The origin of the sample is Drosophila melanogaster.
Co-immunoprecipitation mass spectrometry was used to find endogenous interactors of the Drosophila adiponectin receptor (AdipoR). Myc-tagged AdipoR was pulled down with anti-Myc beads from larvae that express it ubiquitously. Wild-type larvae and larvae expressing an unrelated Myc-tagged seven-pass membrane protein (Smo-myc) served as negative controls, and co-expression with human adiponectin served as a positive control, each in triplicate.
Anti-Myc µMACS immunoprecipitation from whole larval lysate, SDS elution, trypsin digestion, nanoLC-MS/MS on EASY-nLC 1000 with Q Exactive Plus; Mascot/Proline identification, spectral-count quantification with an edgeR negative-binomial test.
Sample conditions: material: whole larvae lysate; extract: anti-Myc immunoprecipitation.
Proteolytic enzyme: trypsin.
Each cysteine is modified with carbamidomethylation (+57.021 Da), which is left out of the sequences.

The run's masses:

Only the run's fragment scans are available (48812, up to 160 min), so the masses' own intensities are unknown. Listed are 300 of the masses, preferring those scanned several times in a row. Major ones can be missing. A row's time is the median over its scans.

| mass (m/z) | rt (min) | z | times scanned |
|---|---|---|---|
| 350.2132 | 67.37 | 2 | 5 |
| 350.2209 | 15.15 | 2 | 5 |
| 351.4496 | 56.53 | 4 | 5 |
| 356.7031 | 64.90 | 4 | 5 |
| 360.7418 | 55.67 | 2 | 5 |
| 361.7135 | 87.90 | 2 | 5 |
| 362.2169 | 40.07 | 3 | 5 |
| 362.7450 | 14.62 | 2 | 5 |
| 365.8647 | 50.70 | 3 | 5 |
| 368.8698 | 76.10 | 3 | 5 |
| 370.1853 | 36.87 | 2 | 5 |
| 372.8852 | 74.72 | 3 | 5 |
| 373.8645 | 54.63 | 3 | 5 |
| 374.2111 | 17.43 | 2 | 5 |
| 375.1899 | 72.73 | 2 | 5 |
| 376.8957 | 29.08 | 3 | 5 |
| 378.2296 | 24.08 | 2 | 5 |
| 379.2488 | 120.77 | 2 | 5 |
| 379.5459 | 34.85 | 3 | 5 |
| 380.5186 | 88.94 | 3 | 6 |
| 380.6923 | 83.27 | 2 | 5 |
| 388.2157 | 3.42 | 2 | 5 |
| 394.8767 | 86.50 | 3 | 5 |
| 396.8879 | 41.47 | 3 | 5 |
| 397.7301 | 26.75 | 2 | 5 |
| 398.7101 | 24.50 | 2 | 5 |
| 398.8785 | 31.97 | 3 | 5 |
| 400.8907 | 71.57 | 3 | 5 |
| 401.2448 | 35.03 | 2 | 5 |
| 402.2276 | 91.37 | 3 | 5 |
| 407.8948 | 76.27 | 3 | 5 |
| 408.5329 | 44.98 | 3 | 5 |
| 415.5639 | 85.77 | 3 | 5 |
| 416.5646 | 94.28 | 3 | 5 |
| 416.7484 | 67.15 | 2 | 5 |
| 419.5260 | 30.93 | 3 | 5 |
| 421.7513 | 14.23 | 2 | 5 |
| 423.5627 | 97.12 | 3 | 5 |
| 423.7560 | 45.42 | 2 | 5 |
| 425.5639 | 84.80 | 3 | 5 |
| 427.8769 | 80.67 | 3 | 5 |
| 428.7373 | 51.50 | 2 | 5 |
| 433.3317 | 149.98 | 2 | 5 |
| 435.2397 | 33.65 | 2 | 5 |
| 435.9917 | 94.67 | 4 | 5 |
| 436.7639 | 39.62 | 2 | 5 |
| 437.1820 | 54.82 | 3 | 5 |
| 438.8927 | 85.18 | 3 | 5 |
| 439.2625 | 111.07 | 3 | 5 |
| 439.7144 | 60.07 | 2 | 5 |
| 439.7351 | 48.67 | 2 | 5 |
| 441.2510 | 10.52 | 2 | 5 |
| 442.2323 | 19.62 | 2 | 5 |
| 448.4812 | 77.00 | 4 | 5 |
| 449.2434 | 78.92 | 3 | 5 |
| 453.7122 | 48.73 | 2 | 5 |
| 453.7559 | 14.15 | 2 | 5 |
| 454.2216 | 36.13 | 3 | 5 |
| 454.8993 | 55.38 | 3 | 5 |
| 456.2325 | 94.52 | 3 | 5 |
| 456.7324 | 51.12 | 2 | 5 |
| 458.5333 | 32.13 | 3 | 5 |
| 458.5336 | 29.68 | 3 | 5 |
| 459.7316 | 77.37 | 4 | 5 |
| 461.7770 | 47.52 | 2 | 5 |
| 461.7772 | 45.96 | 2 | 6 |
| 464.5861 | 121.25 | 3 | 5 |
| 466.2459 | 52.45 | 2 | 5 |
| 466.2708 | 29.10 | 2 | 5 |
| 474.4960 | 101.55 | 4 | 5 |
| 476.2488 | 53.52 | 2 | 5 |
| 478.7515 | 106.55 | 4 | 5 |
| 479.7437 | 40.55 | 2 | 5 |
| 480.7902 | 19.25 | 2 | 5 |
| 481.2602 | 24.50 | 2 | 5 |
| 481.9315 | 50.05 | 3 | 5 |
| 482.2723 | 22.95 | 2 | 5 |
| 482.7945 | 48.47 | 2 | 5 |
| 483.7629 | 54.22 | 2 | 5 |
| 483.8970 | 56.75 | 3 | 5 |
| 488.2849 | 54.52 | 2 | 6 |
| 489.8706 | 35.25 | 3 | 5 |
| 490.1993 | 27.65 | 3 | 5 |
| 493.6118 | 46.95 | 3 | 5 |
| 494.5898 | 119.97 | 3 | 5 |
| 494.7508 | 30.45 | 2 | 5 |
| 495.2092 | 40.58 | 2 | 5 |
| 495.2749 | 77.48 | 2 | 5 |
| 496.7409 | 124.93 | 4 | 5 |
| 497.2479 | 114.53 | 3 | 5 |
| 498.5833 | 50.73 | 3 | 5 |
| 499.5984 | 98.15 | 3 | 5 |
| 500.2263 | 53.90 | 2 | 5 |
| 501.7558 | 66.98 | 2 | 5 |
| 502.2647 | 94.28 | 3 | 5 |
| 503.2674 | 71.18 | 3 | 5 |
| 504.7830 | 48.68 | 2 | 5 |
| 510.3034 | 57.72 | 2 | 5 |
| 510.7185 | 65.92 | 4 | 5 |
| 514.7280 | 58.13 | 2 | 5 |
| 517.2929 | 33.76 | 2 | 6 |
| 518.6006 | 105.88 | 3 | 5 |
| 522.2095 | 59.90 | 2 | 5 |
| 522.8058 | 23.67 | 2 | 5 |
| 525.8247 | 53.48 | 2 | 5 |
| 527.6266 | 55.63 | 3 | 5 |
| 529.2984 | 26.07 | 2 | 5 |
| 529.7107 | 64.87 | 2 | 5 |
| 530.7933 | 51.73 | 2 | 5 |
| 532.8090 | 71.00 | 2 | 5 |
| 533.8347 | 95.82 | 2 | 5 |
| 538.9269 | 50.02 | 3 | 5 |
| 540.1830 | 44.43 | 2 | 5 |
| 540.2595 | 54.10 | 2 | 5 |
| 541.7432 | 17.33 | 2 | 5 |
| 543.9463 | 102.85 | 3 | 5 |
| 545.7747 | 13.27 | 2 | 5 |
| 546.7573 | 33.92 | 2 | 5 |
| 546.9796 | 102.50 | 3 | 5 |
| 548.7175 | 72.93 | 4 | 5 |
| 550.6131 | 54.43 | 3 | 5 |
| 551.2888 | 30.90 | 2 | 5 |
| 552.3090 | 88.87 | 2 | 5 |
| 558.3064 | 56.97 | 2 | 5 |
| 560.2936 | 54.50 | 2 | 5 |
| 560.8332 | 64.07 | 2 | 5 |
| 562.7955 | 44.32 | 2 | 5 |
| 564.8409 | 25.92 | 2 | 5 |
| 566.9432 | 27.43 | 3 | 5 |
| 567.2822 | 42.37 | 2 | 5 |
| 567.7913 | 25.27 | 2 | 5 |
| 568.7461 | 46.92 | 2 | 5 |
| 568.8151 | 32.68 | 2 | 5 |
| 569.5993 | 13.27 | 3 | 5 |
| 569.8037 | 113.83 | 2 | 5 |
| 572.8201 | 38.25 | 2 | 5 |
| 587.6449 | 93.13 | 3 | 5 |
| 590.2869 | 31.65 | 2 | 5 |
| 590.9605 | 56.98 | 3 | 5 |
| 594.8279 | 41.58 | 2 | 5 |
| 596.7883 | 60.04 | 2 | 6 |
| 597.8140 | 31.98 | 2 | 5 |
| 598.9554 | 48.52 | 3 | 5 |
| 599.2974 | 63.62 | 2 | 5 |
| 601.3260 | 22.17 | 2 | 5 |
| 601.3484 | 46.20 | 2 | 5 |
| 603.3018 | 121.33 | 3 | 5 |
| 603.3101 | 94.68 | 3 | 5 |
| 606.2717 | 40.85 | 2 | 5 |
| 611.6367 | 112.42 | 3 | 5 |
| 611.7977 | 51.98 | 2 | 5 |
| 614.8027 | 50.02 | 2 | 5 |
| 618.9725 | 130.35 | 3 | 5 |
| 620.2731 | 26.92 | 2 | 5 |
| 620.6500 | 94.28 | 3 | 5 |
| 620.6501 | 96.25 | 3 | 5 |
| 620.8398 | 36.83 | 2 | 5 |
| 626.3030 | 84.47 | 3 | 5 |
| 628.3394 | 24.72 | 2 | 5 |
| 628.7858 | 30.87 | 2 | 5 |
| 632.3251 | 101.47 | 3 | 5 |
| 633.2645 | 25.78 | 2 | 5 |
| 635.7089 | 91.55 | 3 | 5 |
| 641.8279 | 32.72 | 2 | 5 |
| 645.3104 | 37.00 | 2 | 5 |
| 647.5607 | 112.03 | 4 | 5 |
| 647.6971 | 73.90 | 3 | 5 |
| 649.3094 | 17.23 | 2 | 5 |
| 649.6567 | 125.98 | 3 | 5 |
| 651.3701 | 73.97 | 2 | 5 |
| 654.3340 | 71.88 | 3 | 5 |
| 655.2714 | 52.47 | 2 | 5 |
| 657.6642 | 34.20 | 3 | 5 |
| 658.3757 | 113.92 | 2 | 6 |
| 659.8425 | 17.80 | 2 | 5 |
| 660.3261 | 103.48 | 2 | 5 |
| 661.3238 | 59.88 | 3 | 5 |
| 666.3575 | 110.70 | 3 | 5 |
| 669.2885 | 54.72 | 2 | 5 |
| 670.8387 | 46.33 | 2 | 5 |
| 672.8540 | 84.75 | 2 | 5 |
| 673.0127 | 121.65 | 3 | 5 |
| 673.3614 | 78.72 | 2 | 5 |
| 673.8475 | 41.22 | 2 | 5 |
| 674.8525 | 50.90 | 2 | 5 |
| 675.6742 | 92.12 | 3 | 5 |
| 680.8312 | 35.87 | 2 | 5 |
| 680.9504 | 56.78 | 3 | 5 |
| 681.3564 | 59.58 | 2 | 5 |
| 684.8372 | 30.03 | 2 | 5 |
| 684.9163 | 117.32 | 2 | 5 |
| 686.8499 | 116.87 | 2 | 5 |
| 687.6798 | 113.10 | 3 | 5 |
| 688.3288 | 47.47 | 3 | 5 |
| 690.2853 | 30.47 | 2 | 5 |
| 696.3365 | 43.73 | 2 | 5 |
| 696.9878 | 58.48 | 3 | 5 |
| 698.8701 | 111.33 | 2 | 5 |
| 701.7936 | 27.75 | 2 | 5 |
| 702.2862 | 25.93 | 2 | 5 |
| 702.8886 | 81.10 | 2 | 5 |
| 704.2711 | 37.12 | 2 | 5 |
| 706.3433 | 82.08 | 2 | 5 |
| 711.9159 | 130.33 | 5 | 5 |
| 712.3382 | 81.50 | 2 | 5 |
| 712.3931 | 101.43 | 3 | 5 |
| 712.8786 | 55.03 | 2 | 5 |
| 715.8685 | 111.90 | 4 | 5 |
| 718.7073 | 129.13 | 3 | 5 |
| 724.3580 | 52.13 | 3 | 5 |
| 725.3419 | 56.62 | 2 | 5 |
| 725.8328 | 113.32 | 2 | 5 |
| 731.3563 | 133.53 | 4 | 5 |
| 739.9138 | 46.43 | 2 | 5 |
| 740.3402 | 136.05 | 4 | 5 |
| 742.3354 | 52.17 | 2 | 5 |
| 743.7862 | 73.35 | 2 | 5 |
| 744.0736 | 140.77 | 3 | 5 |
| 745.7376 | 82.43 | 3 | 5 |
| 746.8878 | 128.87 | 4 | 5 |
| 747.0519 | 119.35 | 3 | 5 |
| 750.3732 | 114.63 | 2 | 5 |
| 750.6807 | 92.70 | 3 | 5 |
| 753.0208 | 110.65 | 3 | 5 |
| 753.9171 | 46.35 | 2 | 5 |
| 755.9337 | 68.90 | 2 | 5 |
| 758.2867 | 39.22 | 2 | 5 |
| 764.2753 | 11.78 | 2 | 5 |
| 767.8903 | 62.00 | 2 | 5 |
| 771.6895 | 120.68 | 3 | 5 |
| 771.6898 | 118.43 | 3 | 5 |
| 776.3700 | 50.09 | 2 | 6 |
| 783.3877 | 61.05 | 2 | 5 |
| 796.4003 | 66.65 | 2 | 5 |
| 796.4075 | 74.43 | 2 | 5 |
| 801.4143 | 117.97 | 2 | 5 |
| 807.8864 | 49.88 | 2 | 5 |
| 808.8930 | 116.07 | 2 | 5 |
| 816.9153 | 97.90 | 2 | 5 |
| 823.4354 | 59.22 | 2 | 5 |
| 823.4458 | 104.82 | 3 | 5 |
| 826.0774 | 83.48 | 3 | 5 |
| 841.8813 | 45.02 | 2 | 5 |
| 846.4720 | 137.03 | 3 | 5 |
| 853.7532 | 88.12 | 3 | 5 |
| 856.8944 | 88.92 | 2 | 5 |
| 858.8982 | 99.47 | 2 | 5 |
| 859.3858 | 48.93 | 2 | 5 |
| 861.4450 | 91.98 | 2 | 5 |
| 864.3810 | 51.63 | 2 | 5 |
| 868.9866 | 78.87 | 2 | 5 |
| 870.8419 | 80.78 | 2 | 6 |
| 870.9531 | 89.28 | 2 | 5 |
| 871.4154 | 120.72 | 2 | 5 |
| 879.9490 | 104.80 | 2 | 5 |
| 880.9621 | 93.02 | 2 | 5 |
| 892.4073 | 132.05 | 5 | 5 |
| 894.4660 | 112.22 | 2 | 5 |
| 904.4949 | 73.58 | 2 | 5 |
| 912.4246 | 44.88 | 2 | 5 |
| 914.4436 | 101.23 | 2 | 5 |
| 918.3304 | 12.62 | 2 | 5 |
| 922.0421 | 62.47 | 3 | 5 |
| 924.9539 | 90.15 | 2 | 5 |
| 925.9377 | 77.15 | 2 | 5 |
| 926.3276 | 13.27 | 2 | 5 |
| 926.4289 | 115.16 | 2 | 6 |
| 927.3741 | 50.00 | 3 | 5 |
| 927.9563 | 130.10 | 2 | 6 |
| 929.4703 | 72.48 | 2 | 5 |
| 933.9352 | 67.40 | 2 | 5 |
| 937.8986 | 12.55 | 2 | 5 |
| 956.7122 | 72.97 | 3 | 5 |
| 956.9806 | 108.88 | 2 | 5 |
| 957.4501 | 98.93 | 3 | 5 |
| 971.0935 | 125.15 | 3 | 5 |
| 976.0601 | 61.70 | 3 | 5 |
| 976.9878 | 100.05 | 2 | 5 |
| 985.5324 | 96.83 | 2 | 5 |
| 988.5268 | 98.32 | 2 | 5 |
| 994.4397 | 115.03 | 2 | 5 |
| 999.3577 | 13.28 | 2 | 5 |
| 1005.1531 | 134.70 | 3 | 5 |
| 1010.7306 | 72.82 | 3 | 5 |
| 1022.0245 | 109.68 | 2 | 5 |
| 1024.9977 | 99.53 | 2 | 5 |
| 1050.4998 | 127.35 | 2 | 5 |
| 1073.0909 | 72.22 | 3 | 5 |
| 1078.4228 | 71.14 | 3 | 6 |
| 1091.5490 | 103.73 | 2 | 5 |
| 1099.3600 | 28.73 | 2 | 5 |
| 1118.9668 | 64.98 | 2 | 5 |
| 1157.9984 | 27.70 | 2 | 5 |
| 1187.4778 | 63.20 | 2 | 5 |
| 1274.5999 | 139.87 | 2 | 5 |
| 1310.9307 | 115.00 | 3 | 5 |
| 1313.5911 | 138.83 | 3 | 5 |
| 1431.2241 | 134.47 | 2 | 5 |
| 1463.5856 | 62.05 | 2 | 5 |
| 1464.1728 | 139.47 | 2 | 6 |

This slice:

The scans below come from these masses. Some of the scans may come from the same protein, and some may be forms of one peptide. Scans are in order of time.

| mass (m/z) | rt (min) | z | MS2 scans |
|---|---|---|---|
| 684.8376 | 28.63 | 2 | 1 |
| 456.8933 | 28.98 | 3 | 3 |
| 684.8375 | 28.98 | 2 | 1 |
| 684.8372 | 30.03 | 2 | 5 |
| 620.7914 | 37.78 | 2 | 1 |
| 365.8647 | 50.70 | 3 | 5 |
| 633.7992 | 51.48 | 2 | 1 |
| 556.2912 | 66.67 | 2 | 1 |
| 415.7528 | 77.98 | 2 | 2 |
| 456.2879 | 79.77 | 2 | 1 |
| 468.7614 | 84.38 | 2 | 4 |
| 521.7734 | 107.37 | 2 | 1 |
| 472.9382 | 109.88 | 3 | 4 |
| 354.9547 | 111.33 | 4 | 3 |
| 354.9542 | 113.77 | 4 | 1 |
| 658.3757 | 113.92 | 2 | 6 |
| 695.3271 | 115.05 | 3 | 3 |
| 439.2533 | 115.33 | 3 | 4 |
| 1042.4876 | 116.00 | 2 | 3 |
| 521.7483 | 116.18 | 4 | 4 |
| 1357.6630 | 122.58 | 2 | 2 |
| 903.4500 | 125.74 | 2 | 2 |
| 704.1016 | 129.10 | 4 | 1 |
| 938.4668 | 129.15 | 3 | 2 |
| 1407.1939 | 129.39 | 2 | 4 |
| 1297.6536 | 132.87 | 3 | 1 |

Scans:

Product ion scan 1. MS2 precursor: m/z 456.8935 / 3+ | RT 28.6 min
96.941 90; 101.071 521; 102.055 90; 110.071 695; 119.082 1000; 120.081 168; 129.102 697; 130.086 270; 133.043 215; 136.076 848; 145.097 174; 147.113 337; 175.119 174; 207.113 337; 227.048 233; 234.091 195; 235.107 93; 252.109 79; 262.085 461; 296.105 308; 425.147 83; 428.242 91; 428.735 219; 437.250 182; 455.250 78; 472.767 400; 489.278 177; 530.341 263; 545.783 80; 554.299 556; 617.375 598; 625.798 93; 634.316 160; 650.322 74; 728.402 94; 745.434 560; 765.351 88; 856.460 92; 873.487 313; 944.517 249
Explained peaks:
mz,ion
136.08,Y immonium
129.10,y1-H2O
617.38,y5
745.43,y6
554.30,y9++
101.07,Q immonium
262.09,b2
472.77,y8++
147.11,y1
207.11,int YA-CO
873.49,y7
130.09,y1-NH3
530.34,y4
944.52,y8
428.74,y7-NH3++
133.04,C(cam) immonium
234.09,a2
437.25,y7++
634.32,y10++
728.40,y6-NH3
235.11,int YA
625.80,y10-NH3++
856.46,y7-NH3
428.24,y7-H2O++
425.15,b3
545.78,y9-NH3++
Peptide call: TCYAQQSQVRK
How sure: secure, 99%
From: Small ribosomal subunit protein eS1 (RpS3A, P55830)

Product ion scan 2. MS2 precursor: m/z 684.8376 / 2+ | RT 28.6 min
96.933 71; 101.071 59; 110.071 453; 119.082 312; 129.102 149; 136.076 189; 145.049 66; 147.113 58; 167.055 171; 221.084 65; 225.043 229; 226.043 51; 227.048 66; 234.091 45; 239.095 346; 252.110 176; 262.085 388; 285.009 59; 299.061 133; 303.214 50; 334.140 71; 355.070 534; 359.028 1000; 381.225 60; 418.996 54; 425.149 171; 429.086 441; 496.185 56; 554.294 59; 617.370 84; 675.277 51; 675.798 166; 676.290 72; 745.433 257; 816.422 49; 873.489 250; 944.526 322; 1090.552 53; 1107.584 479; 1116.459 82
The same neutral mass as scan 1, at another charge and at about the same time. The peaks in common include that scan's b2, b3, y1, y5, y6, y7, y8 and y9++.
Explained peaks:
mz,ion
1107.58,y9
262.09,b2
944.53,y8
745.43,y6
873.49,y7
136.08,Y immonium
425.15,b3
129.10,y1-H2O
617.37,y5
554.29,y9++
101.07,Q immonium
147.11,y1
496.19,b4
1090.55,y9-NH3
303.21,y2
234.09,a2
Peptide call: TCYAQQSQVRK
How sure: secure, 99%
From: Small ribosomal subunit protein eS1 (RpS3A, P55830)

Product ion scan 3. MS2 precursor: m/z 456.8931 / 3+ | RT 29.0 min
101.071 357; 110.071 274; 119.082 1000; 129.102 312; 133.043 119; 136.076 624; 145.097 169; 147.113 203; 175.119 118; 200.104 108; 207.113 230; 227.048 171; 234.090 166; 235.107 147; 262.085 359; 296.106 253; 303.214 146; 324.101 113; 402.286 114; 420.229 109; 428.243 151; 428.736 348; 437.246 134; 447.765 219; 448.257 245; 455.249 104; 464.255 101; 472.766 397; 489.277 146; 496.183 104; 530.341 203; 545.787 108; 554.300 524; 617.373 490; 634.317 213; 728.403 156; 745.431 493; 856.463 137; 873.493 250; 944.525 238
The same precursor as scan 1 and at about the same time. Recurring here: that scan's y5, y6, y7, y7++, y8, y8++, y9++ and y10++.
Explained peaks:
mz,ion
136.08,Y immonium
554.30,y9++
745.43,y6
617.37,y5
472.77,y8++
262.09,b2
101.07,Q immonium
428.74,y7-NH3++
129.10,y1-H2O
296.11,int CY-CO
873.49,y7
944.53,y8
207.11,int YA-CO
634.32,y10++
147.11,y1
530.34,y4
234.09,a2
728.40,y6-NH3
428.24,y7-H2O++
235.11,int YA
303.21,y2
856.46,y7-NH3
437.25,y7++
133.04,C(cam) immonium
402.29,y3
324.10,int CY
200.10,int AQ
545.79,y9-NH3++
496.18,b4
464.26,y8-NH3++
Peptide call: TCYAQQSQVRK
How sure: secure, 99%
From: Small ribosomal subunit protein eS1 (RpS3A, P55830)

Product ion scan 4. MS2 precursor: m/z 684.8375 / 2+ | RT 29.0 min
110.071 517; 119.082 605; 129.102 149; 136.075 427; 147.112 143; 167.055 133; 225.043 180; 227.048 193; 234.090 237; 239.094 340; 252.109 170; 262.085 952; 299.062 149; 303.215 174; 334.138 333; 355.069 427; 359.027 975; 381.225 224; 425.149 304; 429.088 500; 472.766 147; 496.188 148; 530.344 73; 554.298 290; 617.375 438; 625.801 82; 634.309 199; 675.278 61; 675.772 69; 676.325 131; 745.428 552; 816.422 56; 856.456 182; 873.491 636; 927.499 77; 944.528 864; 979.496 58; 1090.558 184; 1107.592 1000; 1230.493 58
Same precursor as scan 2 and at about the same time. Shared peaks include that scan's y1, y2, y5, y6, y7, y8, y9 and y9++.
Explained peaks:
mz,ion
1107.59,y9
262.09,b2
944.53,y8
873.49,y7
745.43,y6
617.38,y5
136.08,Y immonium
425.15,b3
554.30,y9++
234.09,a2
634.31,y10++
1090.56,y9-NH3
856.46,y7-NH3
303.22,y2
129.10,y1-H2O
496.19,b4
472.77,y8++
147.11,y1
676.33,prec-NH3++
625.80,y10-NH3++
927.50,y8-NH3
530.34,y4
Peptide call: TCYAQQSQVRK
How sure: secure, 99%
From: Small ribosomal subunit protein eS1 (RpS3A, P55830)

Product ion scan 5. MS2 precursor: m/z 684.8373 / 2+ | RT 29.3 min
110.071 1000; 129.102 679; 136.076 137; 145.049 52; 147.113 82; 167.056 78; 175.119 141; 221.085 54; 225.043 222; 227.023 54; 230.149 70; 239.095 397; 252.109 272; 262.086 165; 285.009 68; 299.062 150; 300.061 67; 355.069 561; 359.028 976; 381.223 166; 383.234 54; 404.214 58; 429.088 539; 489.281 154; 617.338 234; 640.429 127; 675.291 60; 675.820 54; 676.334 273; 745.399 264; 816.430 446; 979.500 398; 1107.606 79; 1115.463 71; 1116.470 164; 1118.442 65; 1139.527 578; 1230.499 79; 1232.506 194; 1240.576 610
Explained peaks:
mz,ion
1240.58,y10
1139.53,y9
816.43,y7
979.50,y8
676.33,prec-NH3++
745.40,y6
617.34,y5
489.28,y4
175.12,y1
136.08,Y immonium
230.15,b2
Peptide call: KTCYAQQSQVR
How sure: secure, 99%
From: Small ribosomal subunit protein eS1 (RpS3A, P55830)

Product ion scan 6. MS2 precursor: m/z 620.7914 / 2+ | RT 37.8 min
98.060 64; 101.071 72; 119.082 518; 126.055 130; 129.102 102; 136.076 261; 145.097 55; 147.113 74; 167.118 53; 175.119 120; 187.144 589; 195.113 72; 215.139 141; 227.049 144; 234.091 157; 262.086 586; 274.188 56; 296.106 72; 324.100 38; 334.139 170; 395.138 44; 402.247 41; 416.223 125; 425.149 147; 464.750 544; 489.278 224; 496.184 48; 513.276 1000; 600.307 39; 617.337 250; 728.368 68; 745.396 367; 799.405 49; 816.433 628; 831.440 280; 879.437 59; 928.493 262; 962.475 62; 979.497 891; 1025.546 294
Relative to scan 3, this peptide measures about 128.09 Da lighter. Shared peaks include scan 3's b2 and b4. Moved by the same mass: scan 3's y2 to 175.12 (y1 here), y4 to 402.25 (y3 here), y5 to 489.28 (y4 here), y6 to 617.34 (y5 here), y7 to 745.40 (y6 here).
Explained peaks:
mz,ion
979.50,y8
816.43,y7
262.09,b2
745.40,y6
136.08,Y immonium
617.34,y5
489.28,y4
234.09,a2
425.15,b3
175.12,y1
296.11,int CY-CO
101.07,Q immonium
728.37,y6-NH3
962.48,y8-NH3
274.19,y2
799.41,y7-NH3
496.18,b4
395.14,int CYA
402.25,y3
600.31,y5-NH3
324.10,int CY
Peptide call: TCYAQQSQVR
How sure: secure, 99%
From: Small ribosomal subunit protein eS1 (RpS3A, P55830)

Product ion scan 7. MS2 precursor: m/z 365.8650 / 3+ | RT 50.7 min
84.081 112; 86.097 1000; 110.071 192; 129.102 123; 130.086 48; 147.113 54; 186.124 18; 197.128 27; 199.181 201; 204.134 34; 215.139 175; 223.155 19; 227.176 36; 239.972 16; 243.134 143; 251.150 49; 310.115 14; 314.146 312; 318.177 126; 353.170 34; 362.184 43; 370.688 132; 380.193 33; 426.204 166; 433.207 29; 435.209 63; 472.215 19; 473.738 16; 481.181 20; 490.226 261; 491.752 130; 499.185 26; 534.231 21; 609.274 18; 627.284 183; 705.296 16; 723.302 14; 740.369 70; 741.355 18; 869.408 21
Explained peaks:
mz,ion
86.10,L/I immonium
314.15,y7++
490.23,y6
199.18,a2
110.07,H immonium
627.28,y7
215.14,int LE-CO
426.20,y9-H2O++
243.13,int LE
370.69,y8++
491.75,y10++
318.18,y4
129.10,y1-H2O
84.08,K-NH3 immonium
740.37,y8
435.21,y9++
147.11,y1
251.15,int LH
130.09,y1-NH3
362.18,int ELH-H2O
227.18,b2
204.13,y2
380.19,int ELH
433.21,y5
869.41,y9
223.16,int LH-CO
472.22,y6-H2O
186.12,y2-H2O
609.27,y7-H2O
310.12,int HGD
Peptide call: LLELHGDGGGK
How sure: secure, 99%
From: Small ribosomal subunit protein eS1 (RpS3A, P55830)

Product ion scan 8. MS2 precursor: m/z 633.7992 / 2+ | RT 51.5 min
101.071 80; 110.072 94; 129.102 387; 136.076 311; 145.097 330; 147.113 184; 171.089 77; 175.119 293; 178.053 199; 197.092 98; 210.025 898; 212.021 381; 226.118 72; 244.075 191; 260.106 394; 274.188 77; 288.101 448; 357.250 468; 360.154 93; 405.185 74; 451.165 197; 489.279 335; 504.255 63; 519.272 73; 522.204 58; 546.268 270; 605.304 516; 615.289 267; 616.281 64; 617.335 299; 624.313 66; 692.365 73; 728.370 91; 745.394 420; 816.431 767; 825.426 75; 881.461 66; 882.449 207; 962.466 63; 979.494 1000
Compared with scan 6, this peptide measures about 26.02 Da heavier. The peaks in common include scan 6's y1, y2, y4, y5, y6, y7 and y8. Shifted by that mass: scan 6's b2 to 288.10, b3 to 451.17, b4 to 522.20.
Explained peaks:
mz,ion
979.49,y8
816.43,y7
288.10,b2
745.39,y6
260.11,a2
489.28,y4
136.08,Y immonium
617.34,y5
175.12,y1
451.17,b3
728.37,y6-NH3
101.07,Q immonium
274.19,y2
962.47,y8-NH3
522.20,b4
Peptide call: [Delta:H(2)C(2)]-TCYAQQSQVR
How sure: probable, 85%
From: Small ribosomal subunit protein eS1 (RpS3A, P55830)

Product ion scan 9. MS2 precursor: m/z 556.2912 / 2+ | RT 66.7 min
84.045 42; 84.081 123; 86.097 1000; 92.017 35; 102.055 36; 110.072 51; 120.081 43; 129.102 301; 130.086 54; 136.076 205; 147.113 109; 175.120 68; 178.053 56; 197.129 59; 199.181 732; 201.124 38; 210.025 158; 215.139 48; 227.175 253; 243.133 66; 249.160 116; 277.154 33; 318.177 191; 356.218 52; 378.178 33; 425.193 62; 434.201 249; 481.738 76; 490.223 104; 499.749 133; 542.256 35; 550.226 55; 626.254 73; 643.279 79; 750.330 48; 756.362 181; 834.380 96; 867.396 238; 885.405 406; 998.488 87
Compared with scan 7, the neutral mass is about 15.99 Da heavier. The peaks in common include that scan's b2, y1, y4 and y6. Shifted by that mass, divided by the ion's charge: scan 7's y7 to 643.28, y8 to 756.36, y9 to 885.41, y10++ to 499.75.
Explained peaks:
mz,ion
86.10,L/I immonium
199.18,a2
885.41,y9
129.10,y1-H2O
227.18,b2
434.20,y9-H2O++
867.40,y9-H2O
318.18,y4
756.36,y8
499.75,y10++
84.08,K-NH3 immonium
147.11,y1
490.22,y6
998.49,y10
643.28,y7
626.25,y7-NH3
243.13,int LE
130.09,y1-NH3
356.22,b3
110.07,H immonium
215.14,int LE-CO
84.05,E-H2O immonium
102.06,E immonium
Peptide call: LLELH[Oxidation]GDGGGK
How sure: probable, 90%
From: Small ribosomal subunit protein eS1 (RpS3A, P55830)

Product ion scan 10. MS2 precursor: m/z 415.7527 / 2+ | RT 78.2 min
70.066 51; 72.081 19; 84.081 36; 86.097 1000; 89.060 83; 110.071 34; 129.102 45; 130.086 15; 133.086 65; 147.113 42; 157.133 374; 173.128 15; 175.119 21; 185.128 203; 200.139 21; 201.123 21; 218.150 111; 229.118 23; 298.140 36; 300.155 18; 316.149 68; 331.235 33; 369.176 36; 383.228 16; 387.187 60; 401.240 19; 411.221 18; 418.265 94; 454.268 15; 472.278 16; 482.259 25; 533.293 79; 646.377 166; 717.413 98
Explained peaks:
mz,ion
86.10,L/I immonium
157.13,a2
185.13,b2
646.38,y6
218.15,y2
717.41,y7
418.27,y4
533.29,y5
316.15,int LDS
387.19,int ALDS
129.10,y1-H2O
147.11,y1
298.14,int LDS-H2O
84.08,K-NH3 immonium
331.24,y3
482.26,b5-H2O
229.12,int LD
201.12,y2-NH3
200.14,y2-H2O
401.24,y4-NH3
300.16,int ALD
130.09,y1-NH3
Peptide call: LALDSIAK
How sure: secure, 99%
From: Small ribosomal subunit protein eS1 (RpS3A, P55830)

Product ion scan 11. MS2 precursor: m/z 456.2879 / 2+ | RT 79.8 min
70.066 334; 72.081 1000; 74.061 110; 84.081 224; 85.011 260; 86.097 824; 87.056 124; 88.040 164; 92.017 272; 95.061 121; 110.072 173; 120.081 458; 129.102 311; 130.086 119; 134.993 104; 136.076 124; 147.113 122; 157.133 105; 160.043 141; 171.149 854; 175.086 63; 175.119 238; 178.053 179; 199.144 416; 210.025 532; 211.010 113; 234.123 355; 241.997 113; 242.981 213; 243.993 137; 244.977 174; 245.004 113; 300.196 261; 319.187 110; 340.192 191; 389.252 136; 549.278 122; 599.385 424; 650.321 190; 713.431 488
Explained peaks:
mz,ion
72.08,V immonium
171.15,a2
86.10,L/I immonium
713.43,y6
599.39,y5
199.14,b2
70.07,P immonium
300.20,y5++
175.12,y1
389.25,y3
87.06,N immonium
74.06,T immonium
Peptide call: VVNPLLTR
How sure: probable, 95%
From: Arouser, isoform A (aru, Q8IPW1)

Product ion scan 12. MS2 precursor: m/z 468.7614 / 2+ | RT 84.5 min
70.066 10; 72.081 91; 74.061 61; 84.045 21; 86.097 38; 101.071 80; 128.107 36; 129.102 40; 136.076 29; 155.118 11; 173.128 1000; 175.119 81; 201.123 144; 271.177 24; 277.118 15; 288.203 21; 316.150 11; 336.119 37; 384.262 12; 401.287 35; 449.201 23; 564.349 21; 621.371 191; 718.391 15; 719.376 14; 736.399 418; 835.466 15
Explained peaks:
mz,ion
173.13,a2
736.40,y6
621.37,y5
201.12,b2
72.08,V immonium
175.12,y1
74.06,a1
86.10,L/I immonium
336.12,int DGY
401.29,y3
136.08,Y immonium
271.18,y2-NH3
449.20,int DGYL
288.20,y2
564.35,y4
718.39,y6-H2O
835.47,y7
719.38,y6-NH3
384.26,y3-NH3
316.15,b3
Peptide call: TVDGYLLR
How sure: secure, 99%
From: Small ribosomal subunit protein eS1 (RpS3A, P55830)

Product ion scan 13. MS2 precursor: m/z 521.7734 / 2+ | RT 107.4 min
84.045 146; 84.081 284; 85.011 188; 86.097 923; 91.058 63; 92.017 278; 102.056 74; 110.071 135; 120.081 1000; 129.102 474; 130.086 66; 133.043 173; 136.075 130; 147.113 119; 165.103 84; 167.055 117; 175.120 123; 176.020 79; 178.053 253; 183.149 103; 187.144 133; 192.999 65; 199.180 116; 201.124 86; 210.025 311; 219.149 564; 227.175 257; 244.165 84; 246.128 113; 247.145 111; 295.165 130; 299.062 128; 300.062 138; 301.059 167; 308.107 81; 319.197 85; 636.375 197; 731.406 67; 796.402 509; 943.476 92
Explained peaks:
mz,ion
120.08,F immonium
86.10,L/I immonium
219.15,a2
796.40,y7
129.10,y1-H2O
84.08,K-NH3 immonium
636.38,y6
133.04,C(cam) immonium
147.11,y1
247.15,b2
943.48,y8
201.12,y2-NH3
319.20,y3
308.11,int FC
130.09,y1-NH3
Peptide call: VFCIGFTAK
How sure: secure, 99%
From: Small ribosomal subunit protein eS1 (RpS3A, P55830)

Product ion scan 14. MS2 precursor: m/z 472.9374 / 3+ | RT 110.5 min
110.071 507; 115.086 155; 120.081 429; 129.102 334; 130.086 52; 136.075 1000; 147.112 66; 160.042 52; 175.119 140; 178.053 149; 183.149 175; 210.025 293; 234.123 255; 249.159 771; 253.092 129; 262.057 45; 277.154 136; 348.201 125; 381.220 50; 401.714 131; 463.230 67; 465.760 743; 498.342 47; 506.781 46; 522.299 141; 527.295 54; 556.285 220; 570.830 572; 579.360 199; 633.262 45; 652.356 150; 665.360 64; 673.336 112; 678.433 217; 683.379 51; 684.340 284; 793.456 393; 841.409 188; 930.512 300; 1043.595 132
Explained peaks:
mz,ion
136.08,Y immonium
249.16,a2
465.76,y7++
570.83,y9++
110.07,H immonium
793.46,y6
129.10,y1-H2O
930.51,y7
678.43,y5
579.36,y4
652.36,y10++
522.30,y8++
277.15,b2
1043.60,y8
253.09,int HD
348.20,int PLH
463.23,int PLHD
147.11,y1
130.09,y1-NH3
Peptide call: IYPLHDVYIRK
How sure: secure, 99%
From: Small ribosomal subunit protein eS1 (RpS3A, P55830)

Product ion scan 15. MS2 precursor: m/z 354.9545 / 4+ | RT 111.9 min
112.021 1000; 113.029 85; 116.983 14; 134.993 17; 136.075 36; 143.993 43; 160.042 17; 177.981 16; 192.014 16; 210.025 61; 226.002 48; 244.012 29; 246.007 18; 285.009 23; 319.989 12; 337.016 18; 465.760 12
Explained peaks:
mz,ion
136.08,Y immonium
465.76,y7++
Peptide call: IYPLHDVYIRK
How sure: uncertain, 60%
From: Small ribosomal subunit protein eS1 (RpS3A, P55830), if the peptide is right

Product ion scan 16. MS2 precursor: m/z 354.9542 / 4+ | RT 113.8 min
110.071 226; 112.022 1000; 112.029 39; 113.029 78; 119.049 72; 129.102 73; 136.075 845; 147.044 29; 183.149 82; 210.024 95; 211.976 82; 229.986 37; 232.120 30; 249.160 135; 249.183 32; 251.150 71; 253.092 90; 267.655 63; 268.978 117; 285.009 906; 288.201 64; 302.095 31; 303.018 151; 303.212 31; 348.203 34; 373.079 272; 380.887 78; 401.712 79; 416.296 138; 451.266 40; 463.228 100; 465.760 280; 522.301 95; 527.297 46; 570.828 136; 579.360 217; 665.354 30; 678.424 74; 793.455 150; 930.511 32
The same neutral mass as scan 14, in a different charge state, but 3 min later. The peaks in common include scan 14's y4, y5, y6, y7, y7++, y8++ and y9++.
Explained peaks:
mz,ion
136.08,Y immonium
465.76,y7++
110.07,H immonium
579.36,y4
793.46,y6
416.30,y3
570.83,y9++
249.16,a2
463.23,int PLHD
522.30,y8++
380.89,y9+++
678.42,y5
129.10,y1-H2O
348.20,int PLH
930.51,y7
303.21,y2
Peptide call: IYPLHDVYIRK
How sure: secure, 99%
From: Small ribosomal subunit protein eS1 (RpS3A, P55830)

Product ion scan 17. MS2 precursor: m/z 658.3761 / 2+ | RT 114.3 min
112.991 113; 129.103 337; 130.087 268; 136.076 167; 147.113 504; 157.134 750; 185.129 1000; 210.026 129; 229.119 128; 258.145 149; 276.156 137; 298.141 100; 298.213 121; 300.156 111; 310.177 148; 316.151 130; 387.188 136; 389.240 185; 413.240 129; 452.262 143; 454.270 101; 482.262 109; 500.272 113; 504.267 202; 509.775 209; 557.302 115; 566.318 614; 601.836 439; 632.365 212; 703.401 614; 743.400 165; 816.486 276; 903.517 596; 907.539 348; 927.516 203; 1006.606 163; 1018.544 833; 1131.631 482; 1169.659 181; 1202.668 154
Against scan 10, the neutral mass is about 485.25 Da heavier. Recurring here: that scan's b2 and y1. Shifted by that mass: scan 10's y2 to 703.40 (y6 here), y3 to 816.49 (y7 here), y4 to 903.52 (y8 here), y5 to 1018.54 (y9 here), y6 to 1131.63 (y10 here).
Explained peaks:
mz,ion
185.13,b2
1018.54,y9
157.13,a2
566.32,y10++
703.40,y6
903.52,y8
147.11,y1
1131.63,y10
601.84,y11++
129.10,y1-H2O
816.49,y7
130.09,y1-NH3
632.37,y5
509.78,y9++
927.52,b9
504.27,y4
389.24,y3
1202.67,y11
258.15,y2-H2O
452.26,y8++
276.16,y2
387.19,int ALDS
316.15,int LDS
413.24,b4
229.12,int LD
298.21,b3
500.27,b5
300.16,int ALD
482.26,b5-H2O
298.14,int LDS-H2O
Peptide call: LALDSIAKDIEK
How sure: secure, 99%
From: Small ribosomal subunit protein eS1 (RpS3A, P55830)

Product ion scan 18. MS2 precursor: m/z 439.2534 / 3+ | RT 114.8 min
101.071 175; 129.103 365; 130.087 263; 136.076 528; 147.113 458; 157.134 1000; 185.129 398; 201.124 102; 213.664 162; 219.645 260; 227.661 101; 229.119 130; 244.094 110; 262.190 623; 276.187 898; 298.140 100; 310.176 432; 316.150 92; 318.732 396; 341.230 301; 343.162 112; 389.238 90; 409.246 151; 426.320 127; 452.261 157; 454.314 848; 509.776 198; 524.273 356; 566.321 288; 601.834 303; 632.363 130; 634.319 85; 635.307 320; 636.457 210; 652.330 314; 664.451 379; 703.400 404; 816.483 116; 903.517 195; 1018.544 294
Same neutral mass as scan 17, in a different charge state and at about the same time. The peaks in common include scan 17's y6, y7, y8, y8++, y9, y9++, y10++ and y11++.
Explained peaks:
mz,ion
157.13,a2
147.11,y1
703.40,y6
185.13,b2
129.10,y1-H2O
601.83,y11++
1018.54,y9
566.32,y10++
130.09,y1-NH3
509.78,y9++
903.52,y8
452.26,y8++
632.36,y5
816.48,y7
298.14,int LDS-H2O
316.15,int LDS
389.24,y3
Peptide call: LALDSIAKDIEK
How sure: secure, 99%
From: Small ribosomal subunit protein eS1 (RpS3A, P55830)
Probable co-eluting peptide: ALRLPLQDVYK (3+, m/z 439.26): y2 310.18, b3 341.23, y3 409.25, b4 454.31, y4 524.27, y5 652.33, b6 664.45

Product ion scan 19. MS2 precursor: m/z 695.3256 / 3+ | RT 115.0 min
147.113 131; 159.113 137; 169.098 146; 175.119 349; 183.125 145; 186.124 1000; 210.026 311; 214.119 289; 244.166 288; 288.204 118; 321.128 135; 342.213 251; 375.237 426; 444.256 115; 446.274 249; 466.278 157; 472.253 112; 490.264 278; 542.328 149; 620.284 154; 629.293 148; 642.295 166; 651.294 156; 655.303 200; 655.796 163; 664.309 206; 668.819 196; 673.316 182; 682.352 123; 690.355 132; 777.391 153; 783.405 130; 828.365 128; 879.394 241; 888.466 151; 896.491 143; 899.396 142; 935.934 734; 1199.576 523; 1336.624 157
Explained peaks:
mz,ion
186.12,a2
935.93,y15++
1199.58,y10
175.12,y1
214.12,b2
879.39,y14++
668.82,y11++
642.30,b11-H2O++
466.28,y3
1336.62,y11
651.29,b11++
896.49,y7
783.41,y6
682.35,y5
Peptide call: NVLCNFHGMDLTTDKYR
How sure: secure, 99%
From: Small ribosomal subunit protein eS1 (RpS3A, P55830)

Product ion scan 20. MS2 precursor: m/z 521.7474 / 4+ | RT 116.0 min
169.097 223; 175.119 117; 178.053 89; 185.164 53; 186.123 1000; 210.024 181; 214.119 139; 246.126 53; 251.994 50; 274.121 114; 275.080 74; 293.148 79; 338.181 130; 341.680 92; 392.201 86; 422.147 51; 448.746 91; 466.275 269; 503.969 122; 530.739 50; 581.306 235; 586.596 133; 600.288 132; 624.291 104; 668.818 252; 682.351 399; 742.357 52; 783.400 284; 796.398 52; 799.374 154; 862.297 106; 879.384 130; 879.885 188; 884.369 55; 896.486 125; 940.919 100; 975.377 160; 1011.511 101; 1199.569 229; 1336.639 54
Same neutral mass as scan 19, in a different charge state. Recurring here: scan 19's y3, y5, y6, y7, y10, y11, y11++ and y14++.
Explained peaks:
mz,ion
186.12,a2
682.35,y5
783.40,y6
466.28,y3
668.82,y11++
581.31,y4
1199.57,y10
879.89,y14++ 13C
799.37,y13++
214.12,b2
586.60,y14+++
600.29,y10++
879.38,y14++
338.18,y2
896.49,y7
175.12,y1
274.12,int LC
624.29,y15+++
1011.51,y8
341.68,y5++
448.75,y7++
392.20,y6++
275.08,int CN
1336.64,y11
246.13,int LC-CO
742.36,y12++
422.15,int CNF
Peptide call: NVLCNFHGMDLTTDKYR
How sure: secure, 99%
From: Small ribosomal subunit protein eS1 (RpS3A, P55830)

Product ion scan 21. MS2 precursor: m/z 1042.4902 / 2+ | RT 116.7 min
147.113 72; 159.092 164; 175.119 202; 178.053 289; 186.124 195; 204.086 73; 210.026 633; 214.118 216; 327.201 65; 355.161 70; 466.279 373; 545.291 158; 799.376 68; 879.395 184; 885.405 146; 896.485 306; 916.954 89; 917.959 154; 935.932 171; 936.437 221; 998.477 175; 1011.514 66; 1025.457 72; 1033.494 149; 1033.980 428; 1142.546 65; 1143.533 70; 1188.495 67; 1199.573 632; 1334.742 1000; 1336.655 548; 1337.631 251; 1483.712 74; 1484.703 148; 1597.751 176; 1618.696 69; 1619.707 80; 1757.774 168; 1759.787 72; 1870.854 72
The same neutral mass as scan 20, in a different charge state. Recurring here: scan 20's b2, y1, y3, y7, y8, y10, y13++ and y14++.
Explained peaks:
mz,ion
1199.57,y10
1033.98,prec-NH3++
466.28,y3
896.49,y7
936.44,y15++ 13C
214.12,b2
175.12,y1
186.12,a2
879.40,y14++
1597.75,y13
935.93,y15++
1757.77,y14
1033.49,prec-H2O++
885.41,b7
1619.71,b14 13C
1483.71,y12
1870.85,y15
1618.70,b14
799.38,y13++
1188.50,b10
1011.51,y8
327.20,b3
1142.55,y9
Peptide call: NVLCNFHGMDLTTDKYR
How sure: secure, 99%
From: Small ribosomal subunit protein eS1 (RpS3A, P55830)

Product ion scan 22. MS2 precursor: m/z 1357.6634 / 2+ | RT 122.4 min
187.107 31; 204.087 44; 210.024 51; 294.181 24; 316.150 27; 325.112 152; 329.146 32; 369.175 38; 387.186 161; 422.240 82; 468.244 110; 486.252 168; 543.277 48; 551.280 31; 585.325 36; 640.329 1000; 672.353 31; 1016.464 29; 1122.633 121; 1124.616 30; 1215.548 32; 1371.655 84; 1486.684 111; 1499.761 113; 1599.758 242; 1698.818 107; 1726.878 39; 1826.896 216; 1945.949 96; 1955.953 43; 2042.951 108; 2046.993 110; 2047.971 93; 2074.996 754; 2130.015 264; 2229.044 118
Explained peaks:
mz,ion
640.33,y6
2075.00,b20
2130.02,y20
1599.76,y14
1826.90,y17
486.25,b5
387.19,b4
2229.04,y21
1499.76,b15
1486.68,y13
2046.99,a20
468.24,b5-H2O
2042.95,y19
1698.82,y15
1945.95,b19
1371.66,y12
422.24,int PPVQ
543.28,y5
1955.95,y18
369.18,b4-H2O
585.33,b6
329.15,y3-H2O
1215.55,y11
551.28,int PPVQE
187.11,b2
672.35,b7
316.15,b3
294.18,int PPV
Peptide call: SVEAVVSSEGAVIDRPEGYEPPVQEA
How sure: secure, 99%
From: Small ribosomal subunit protein eS1 (RpS3A, P55830)

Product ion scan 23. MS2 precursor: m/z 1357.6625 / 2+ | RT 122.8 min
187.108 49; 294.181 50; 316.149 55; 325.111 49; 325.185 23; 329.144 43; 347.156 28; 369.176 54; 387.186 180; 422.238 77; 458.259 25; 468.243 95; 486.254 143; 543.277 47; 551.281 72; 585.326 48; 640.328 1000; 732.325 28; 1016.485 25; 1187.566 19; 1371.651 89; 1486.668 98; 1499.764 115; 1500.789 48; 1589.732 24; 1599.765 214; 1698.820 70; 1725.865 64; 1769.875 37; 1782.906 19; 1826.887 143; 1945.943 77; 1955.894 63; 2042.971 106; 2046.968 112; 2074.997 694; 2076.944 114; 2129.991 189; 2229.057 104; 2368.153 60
Same precursor as scan 22 and at about the same time. The peaks in common include scan 22's y12, y13, y14, y15, y17, y19, y20 and y21.
Explained peaks:
mz,ion
640.33,y6
2075.00,b20
1599.77,y14
2129.99,y20
387.19,b4
486.25,b5
1826.89,y17
1499.76,b15
2042.97,y19
2229.06,y21
1486.67,y13
468.24,b5-H2O
1371.65,y12
1945.94,b19
422.24,int PPVQ
551.28,int PPVQE
1698.82,y15
1725.87,b17
2368.15,b23
316.15,b3
369.18,b4-H2O
294.18,int PPV
187.11,b2
585.33,b6
543.28,y5
329.14,y3-H2O
1769.88,y16
347.16,y3
1016.49,b11
458.26,a5
325.19,int PVQ
1782.91,b18
Peptide call: SVEAVVSSEGAVIDRPEGYEPPVQEA
How sure: secure, 99%
From: Small ribosomal subunit protein eS1 (RpS3A, P55830)

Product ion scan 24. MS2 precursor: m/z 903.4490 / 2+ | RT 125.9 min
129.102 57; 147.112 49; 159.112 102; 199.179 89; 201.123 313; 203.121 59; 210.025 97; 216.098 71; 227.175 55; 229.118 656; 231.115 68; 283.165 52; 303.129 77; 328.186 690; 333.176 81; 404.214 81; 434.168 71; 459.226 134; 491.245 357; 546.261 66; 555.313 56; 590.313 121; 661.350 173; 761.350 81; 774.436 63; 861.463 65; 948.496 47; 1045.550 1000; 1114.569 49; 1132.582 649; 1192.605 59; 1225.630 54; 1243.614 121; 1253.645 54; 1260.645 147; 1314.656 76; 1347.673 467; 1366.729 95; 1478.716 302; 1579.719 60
Explained peaks:
mz,ion
1366.73,b12
199.18,a2
1579.72,y13
227.18,b2
1253.65,b11
Peptide call: LIAEDVQDRNVLCNF
How sure: uncertain, 40%
From: Small ribosomal subunit protein eS1 (RpS3A, P55830), if the peptide is right

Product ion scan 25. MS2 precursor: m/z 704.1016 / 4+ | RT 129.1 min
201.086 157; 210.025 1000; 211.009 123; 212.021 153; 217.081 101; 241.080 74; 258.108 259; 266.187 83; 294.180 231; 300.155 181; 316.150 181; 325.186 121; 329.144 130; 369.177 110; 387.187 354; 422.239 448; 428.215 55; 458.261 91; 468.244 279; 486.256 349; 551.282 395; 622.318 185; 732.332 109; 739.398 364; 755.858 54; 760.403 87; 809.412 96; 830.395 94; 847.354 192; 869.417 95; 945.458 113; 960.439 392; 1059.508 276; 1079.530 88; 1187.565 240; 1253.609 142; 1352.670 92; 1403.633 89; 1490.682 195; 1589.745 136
Against scan 22, this peptide measures about 99.07 Da heavier. Shared peaks include scan 22's b3, b4 and b5. Shifted by that mass: scan 22's y6 to 739.40 (y7 here).
Explained peaks:
mz,ion
422.24,int PPVQ
551.28,int PPVQE
739.40,y7
387.19,b4
486.26,b5
468.24,b5-H2O
258.11,int EGA
294.18,int PPV
622.32,int PPVQEA
300.16,y3-H2O
316.15,b3
329.14,int QEA
325.19,int PVQ
945.46,b10
369.18,b4-H2O
458.26,a5
428.22,y4-H2O
Peptide call: SVEAVVSSEGAVIDRPEGYEPPVQEAV
How sure: uncertain, 60%
From: Small ribosomal subunit protein eS1 (RpS3A, P55830), if the peptide is right

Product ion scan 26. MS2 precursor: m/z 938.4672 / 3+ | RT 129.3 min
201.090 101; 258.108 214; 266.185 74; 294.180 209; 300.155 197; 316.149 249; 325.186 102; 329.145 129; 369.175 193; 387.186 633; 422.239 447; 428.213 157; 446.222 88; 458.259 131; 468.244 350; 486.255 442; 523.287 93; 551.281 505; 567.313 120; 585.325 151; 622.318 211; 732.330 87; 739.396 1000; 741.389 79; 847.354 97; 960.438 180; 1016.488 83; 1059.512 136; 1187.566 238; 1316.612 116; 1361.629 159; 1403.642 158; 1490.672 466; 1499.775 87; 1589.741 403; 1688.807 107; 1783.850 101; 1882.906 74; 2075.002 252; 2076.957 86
Against scan 22, the neutral mass is about 99.07 Da heavier. Recurring here: scan 22's b3, b4, b5, b6, b15 and b20. Moved by the same mass: scan 22's y6 to 739.40 (y7 here).
Explained peaks:
mz,ion
739.40,y7
387.19,b4
551.28,int PPVQE
422.24,int PPVQ
486.26,b5
468.24,b5-H2O
2075.00,b20
316.15,b3
258.11,int QE
622.32,int PPVQEA
294.18,int PPV
300.16,y3-H2O
369.18,b4-H2O
428.21,y4-H2O
585.33,b6
458.26,a5
329.15,int QEA
567.31,b6-H2O
325.19,int PVQ
446.22,y4
1499.78,b15
1016.49,b11
Peptide call: SVEAVVSSEGAVIDRPEGYEPPVQEAV
How sure: probable, 90%
From: Small ribosomal subunit protein eS1 (RpS3A, P55830)

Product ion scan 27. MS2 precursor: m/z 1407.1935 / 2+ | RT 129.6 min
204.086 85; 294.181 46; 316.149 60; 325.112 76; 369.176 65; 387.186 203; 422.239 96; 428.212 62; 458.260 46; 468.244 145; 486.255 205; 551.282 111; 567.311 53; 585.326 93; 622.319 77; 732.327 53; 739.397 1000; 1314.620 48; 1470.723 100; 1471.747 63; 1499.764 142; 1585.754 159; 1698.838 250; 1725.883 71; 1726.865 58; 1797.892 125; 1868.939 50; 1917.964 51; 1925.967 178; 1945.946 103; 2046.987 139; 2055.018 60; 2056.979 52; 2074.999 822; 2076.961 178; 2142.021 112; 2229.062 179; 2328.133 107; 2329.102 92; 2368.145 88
The same neutral mass as scan 26, in a different charge state and at about the same time. Recurring here: that scan's b3, b4, b5, b6, b15, b20 and y7.
Explained peaks:
mz,ion
739.40,y7
2075.00,b20
1698.84,y15
486.26,b5
387.19,b4
2229.06,y21
1925.97,y18
1585.75,y14
468.24,b5-H2O
1499.76,b15
2046.99,a20
1797.89,y16
2142.02,y20
551.28,int PPVQE
2328.13,y22
1945.95,b19
1470.72,y13
422.24,int PPVQ
585.33,b6
2368.15,b23
622.32,int PPVQEA
1725.88,b17
369.18,b4-H2O
428.21,y4-H2O
2055.02,y19
316.15,b3
567.31,b6-H2O
2056.98,b20-H2O
1917.96,a19
1868.94,y17
1314.62,y12
294.18,int PPV
458.26,a5
Peptide call: SVEAVVSSEGAVIDRPEGYEPPVQEAV
How sure: secure, 99%
From: Small ribosomal subunit protein eS1 (RpS3A, P55830)

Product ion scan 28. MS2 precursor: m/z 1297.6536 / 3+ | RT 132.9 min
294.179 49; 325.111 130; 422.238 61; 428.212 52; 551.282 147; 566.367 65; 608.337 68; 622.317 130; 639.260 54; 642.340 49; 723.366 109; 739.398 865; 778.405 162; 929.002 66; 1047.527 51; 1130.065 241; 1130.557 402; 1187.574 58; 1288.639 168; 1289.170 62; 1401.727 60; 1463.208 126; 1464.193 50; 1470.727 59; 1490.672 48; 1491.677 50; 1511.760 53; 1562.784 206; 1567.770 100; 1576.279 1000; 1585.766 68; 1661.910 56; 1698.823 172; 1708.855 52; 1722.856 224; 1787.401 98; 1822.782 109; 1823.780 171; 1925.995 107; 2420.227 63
Explained peaks:
mz,ion
1576.28,b31++
739.40,y7
1722.86,b34++
1698.82,y15
778.41,b7
551.28,int PPVQE
622.32,int PPVQEA
723.37,b15-H2O++
1926.00,y18
1567.77,y14-H2O
1585.77,y14
2420.23,b25
422.24,int PPVQ
1401.73,b28++
1470.73,y13
1661.91,b17
1511.76,b30++
428.21,y4-H2O
642.34,y6
294.18,int PPV
Peptide call: LLELHGDGGGKSVEAVVSSEGAVIDRPEGYEPPVQEAV isolated at M+1
How sure: probable, 90%
From: Small ribosomal subunit protein eS1 (RpS3A, P55830)

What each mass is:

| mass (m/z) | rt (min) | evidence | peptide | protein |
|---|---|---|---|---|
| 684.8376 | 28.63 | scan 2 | TCYAQQSQVRK | RpS3A |
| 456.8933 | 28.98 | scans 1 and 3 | TCYAQQSQVRK | RpS3A |
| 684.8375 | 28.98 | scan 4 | TCYAQQSQVRK | RpS3A |
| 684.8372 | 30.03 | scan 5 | KTCYAQQSQVR | RpS3A |
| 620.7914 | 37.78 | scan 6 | TCYAQQSQVR | RpS3A |
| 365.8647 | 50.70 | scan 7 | LLELHGDGGGK | RpS3A |
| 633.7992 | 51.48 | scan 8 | [Delta:H(2)C(2)]-TCYAQQSQVR | RpS3A |
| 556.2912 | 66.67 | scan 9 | LLELH[Oxidation]GDGGGK | RpS3A |
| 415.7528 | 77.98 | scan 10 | LALDSIAK | RpS3A |
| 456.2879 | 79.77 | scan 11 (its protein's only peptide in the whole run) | VVNPLLTR | aru (rests on one peptide) |
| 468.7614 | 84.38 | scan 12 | TVDGYLLR | RpS3A |
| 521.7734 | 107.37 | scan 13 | VFCIGFTAK | RpS3A |
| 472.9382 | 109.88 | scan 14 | IYPLHDVYIRK | RpS3A |
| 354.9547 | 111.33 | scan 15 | IYPLHDVYIRK (uncertain) | RpS3A, if the peptide is right |
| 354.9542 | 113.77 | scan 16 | IYPLHDVYIRK | RpS3A |
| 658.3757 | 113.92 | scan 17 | LALDSIAKDIEK | RpS3A |
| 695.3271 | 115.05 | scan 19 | NVLCNFHGMDLTTDKYR | RpS3A |
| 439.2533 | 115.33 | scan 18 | LALDSIAKDIEK | RpS3A |
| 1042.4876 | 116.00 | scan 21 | NVLCNFHGMDLTTDKYR | RpS3A |
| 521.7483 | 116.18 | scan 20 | NVLCNFHGMDLTTDKYR | RpS3A |
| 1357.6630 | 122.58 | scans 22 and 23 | SVEAVVSSEGAVIDRPEGYEPPVQEA | RpS3A |
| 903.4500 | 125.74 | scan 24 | LIAEDVQDRNVLCNF (only a guess) | RpS3A, if the peptide is right |
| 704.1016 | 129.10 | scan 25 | SVEAVVSSEGAVIDRPEGYEPPVQEAV (uncertain) | RpS3A, if the peptide is right |
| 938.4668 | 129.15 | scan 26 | SVEAVVSSEGAVIDRPEGYEPPVQEAV | RpS3A |
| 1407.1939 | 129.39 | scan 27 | SVEAVVSSEGAVIDRPEGYEPPVQEAV | RpS3A |
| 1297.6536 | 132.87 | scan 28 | LLELHGDGGGKSVEAVVSSEGAVIDRPEGYEPPVQEAV isolated at M+1 | RpS3A |

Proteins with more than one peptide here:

- Scans 1, 2, 3, 4, 5, 6, 7, 8, 9, 10, 12, 13, 14, 16, 17, 18, 19, 20, 21, 22, 23, 26, 27 and 28: 13 peptides of Small ribosomal subunit protein eS1 (RpS3A, P55830). These scans cover residues 98-114, 132-148, 155-166, 191-202, 207-217 and 231-268 of its 268 residues. Scans 15, 24 and 25 may belong here too.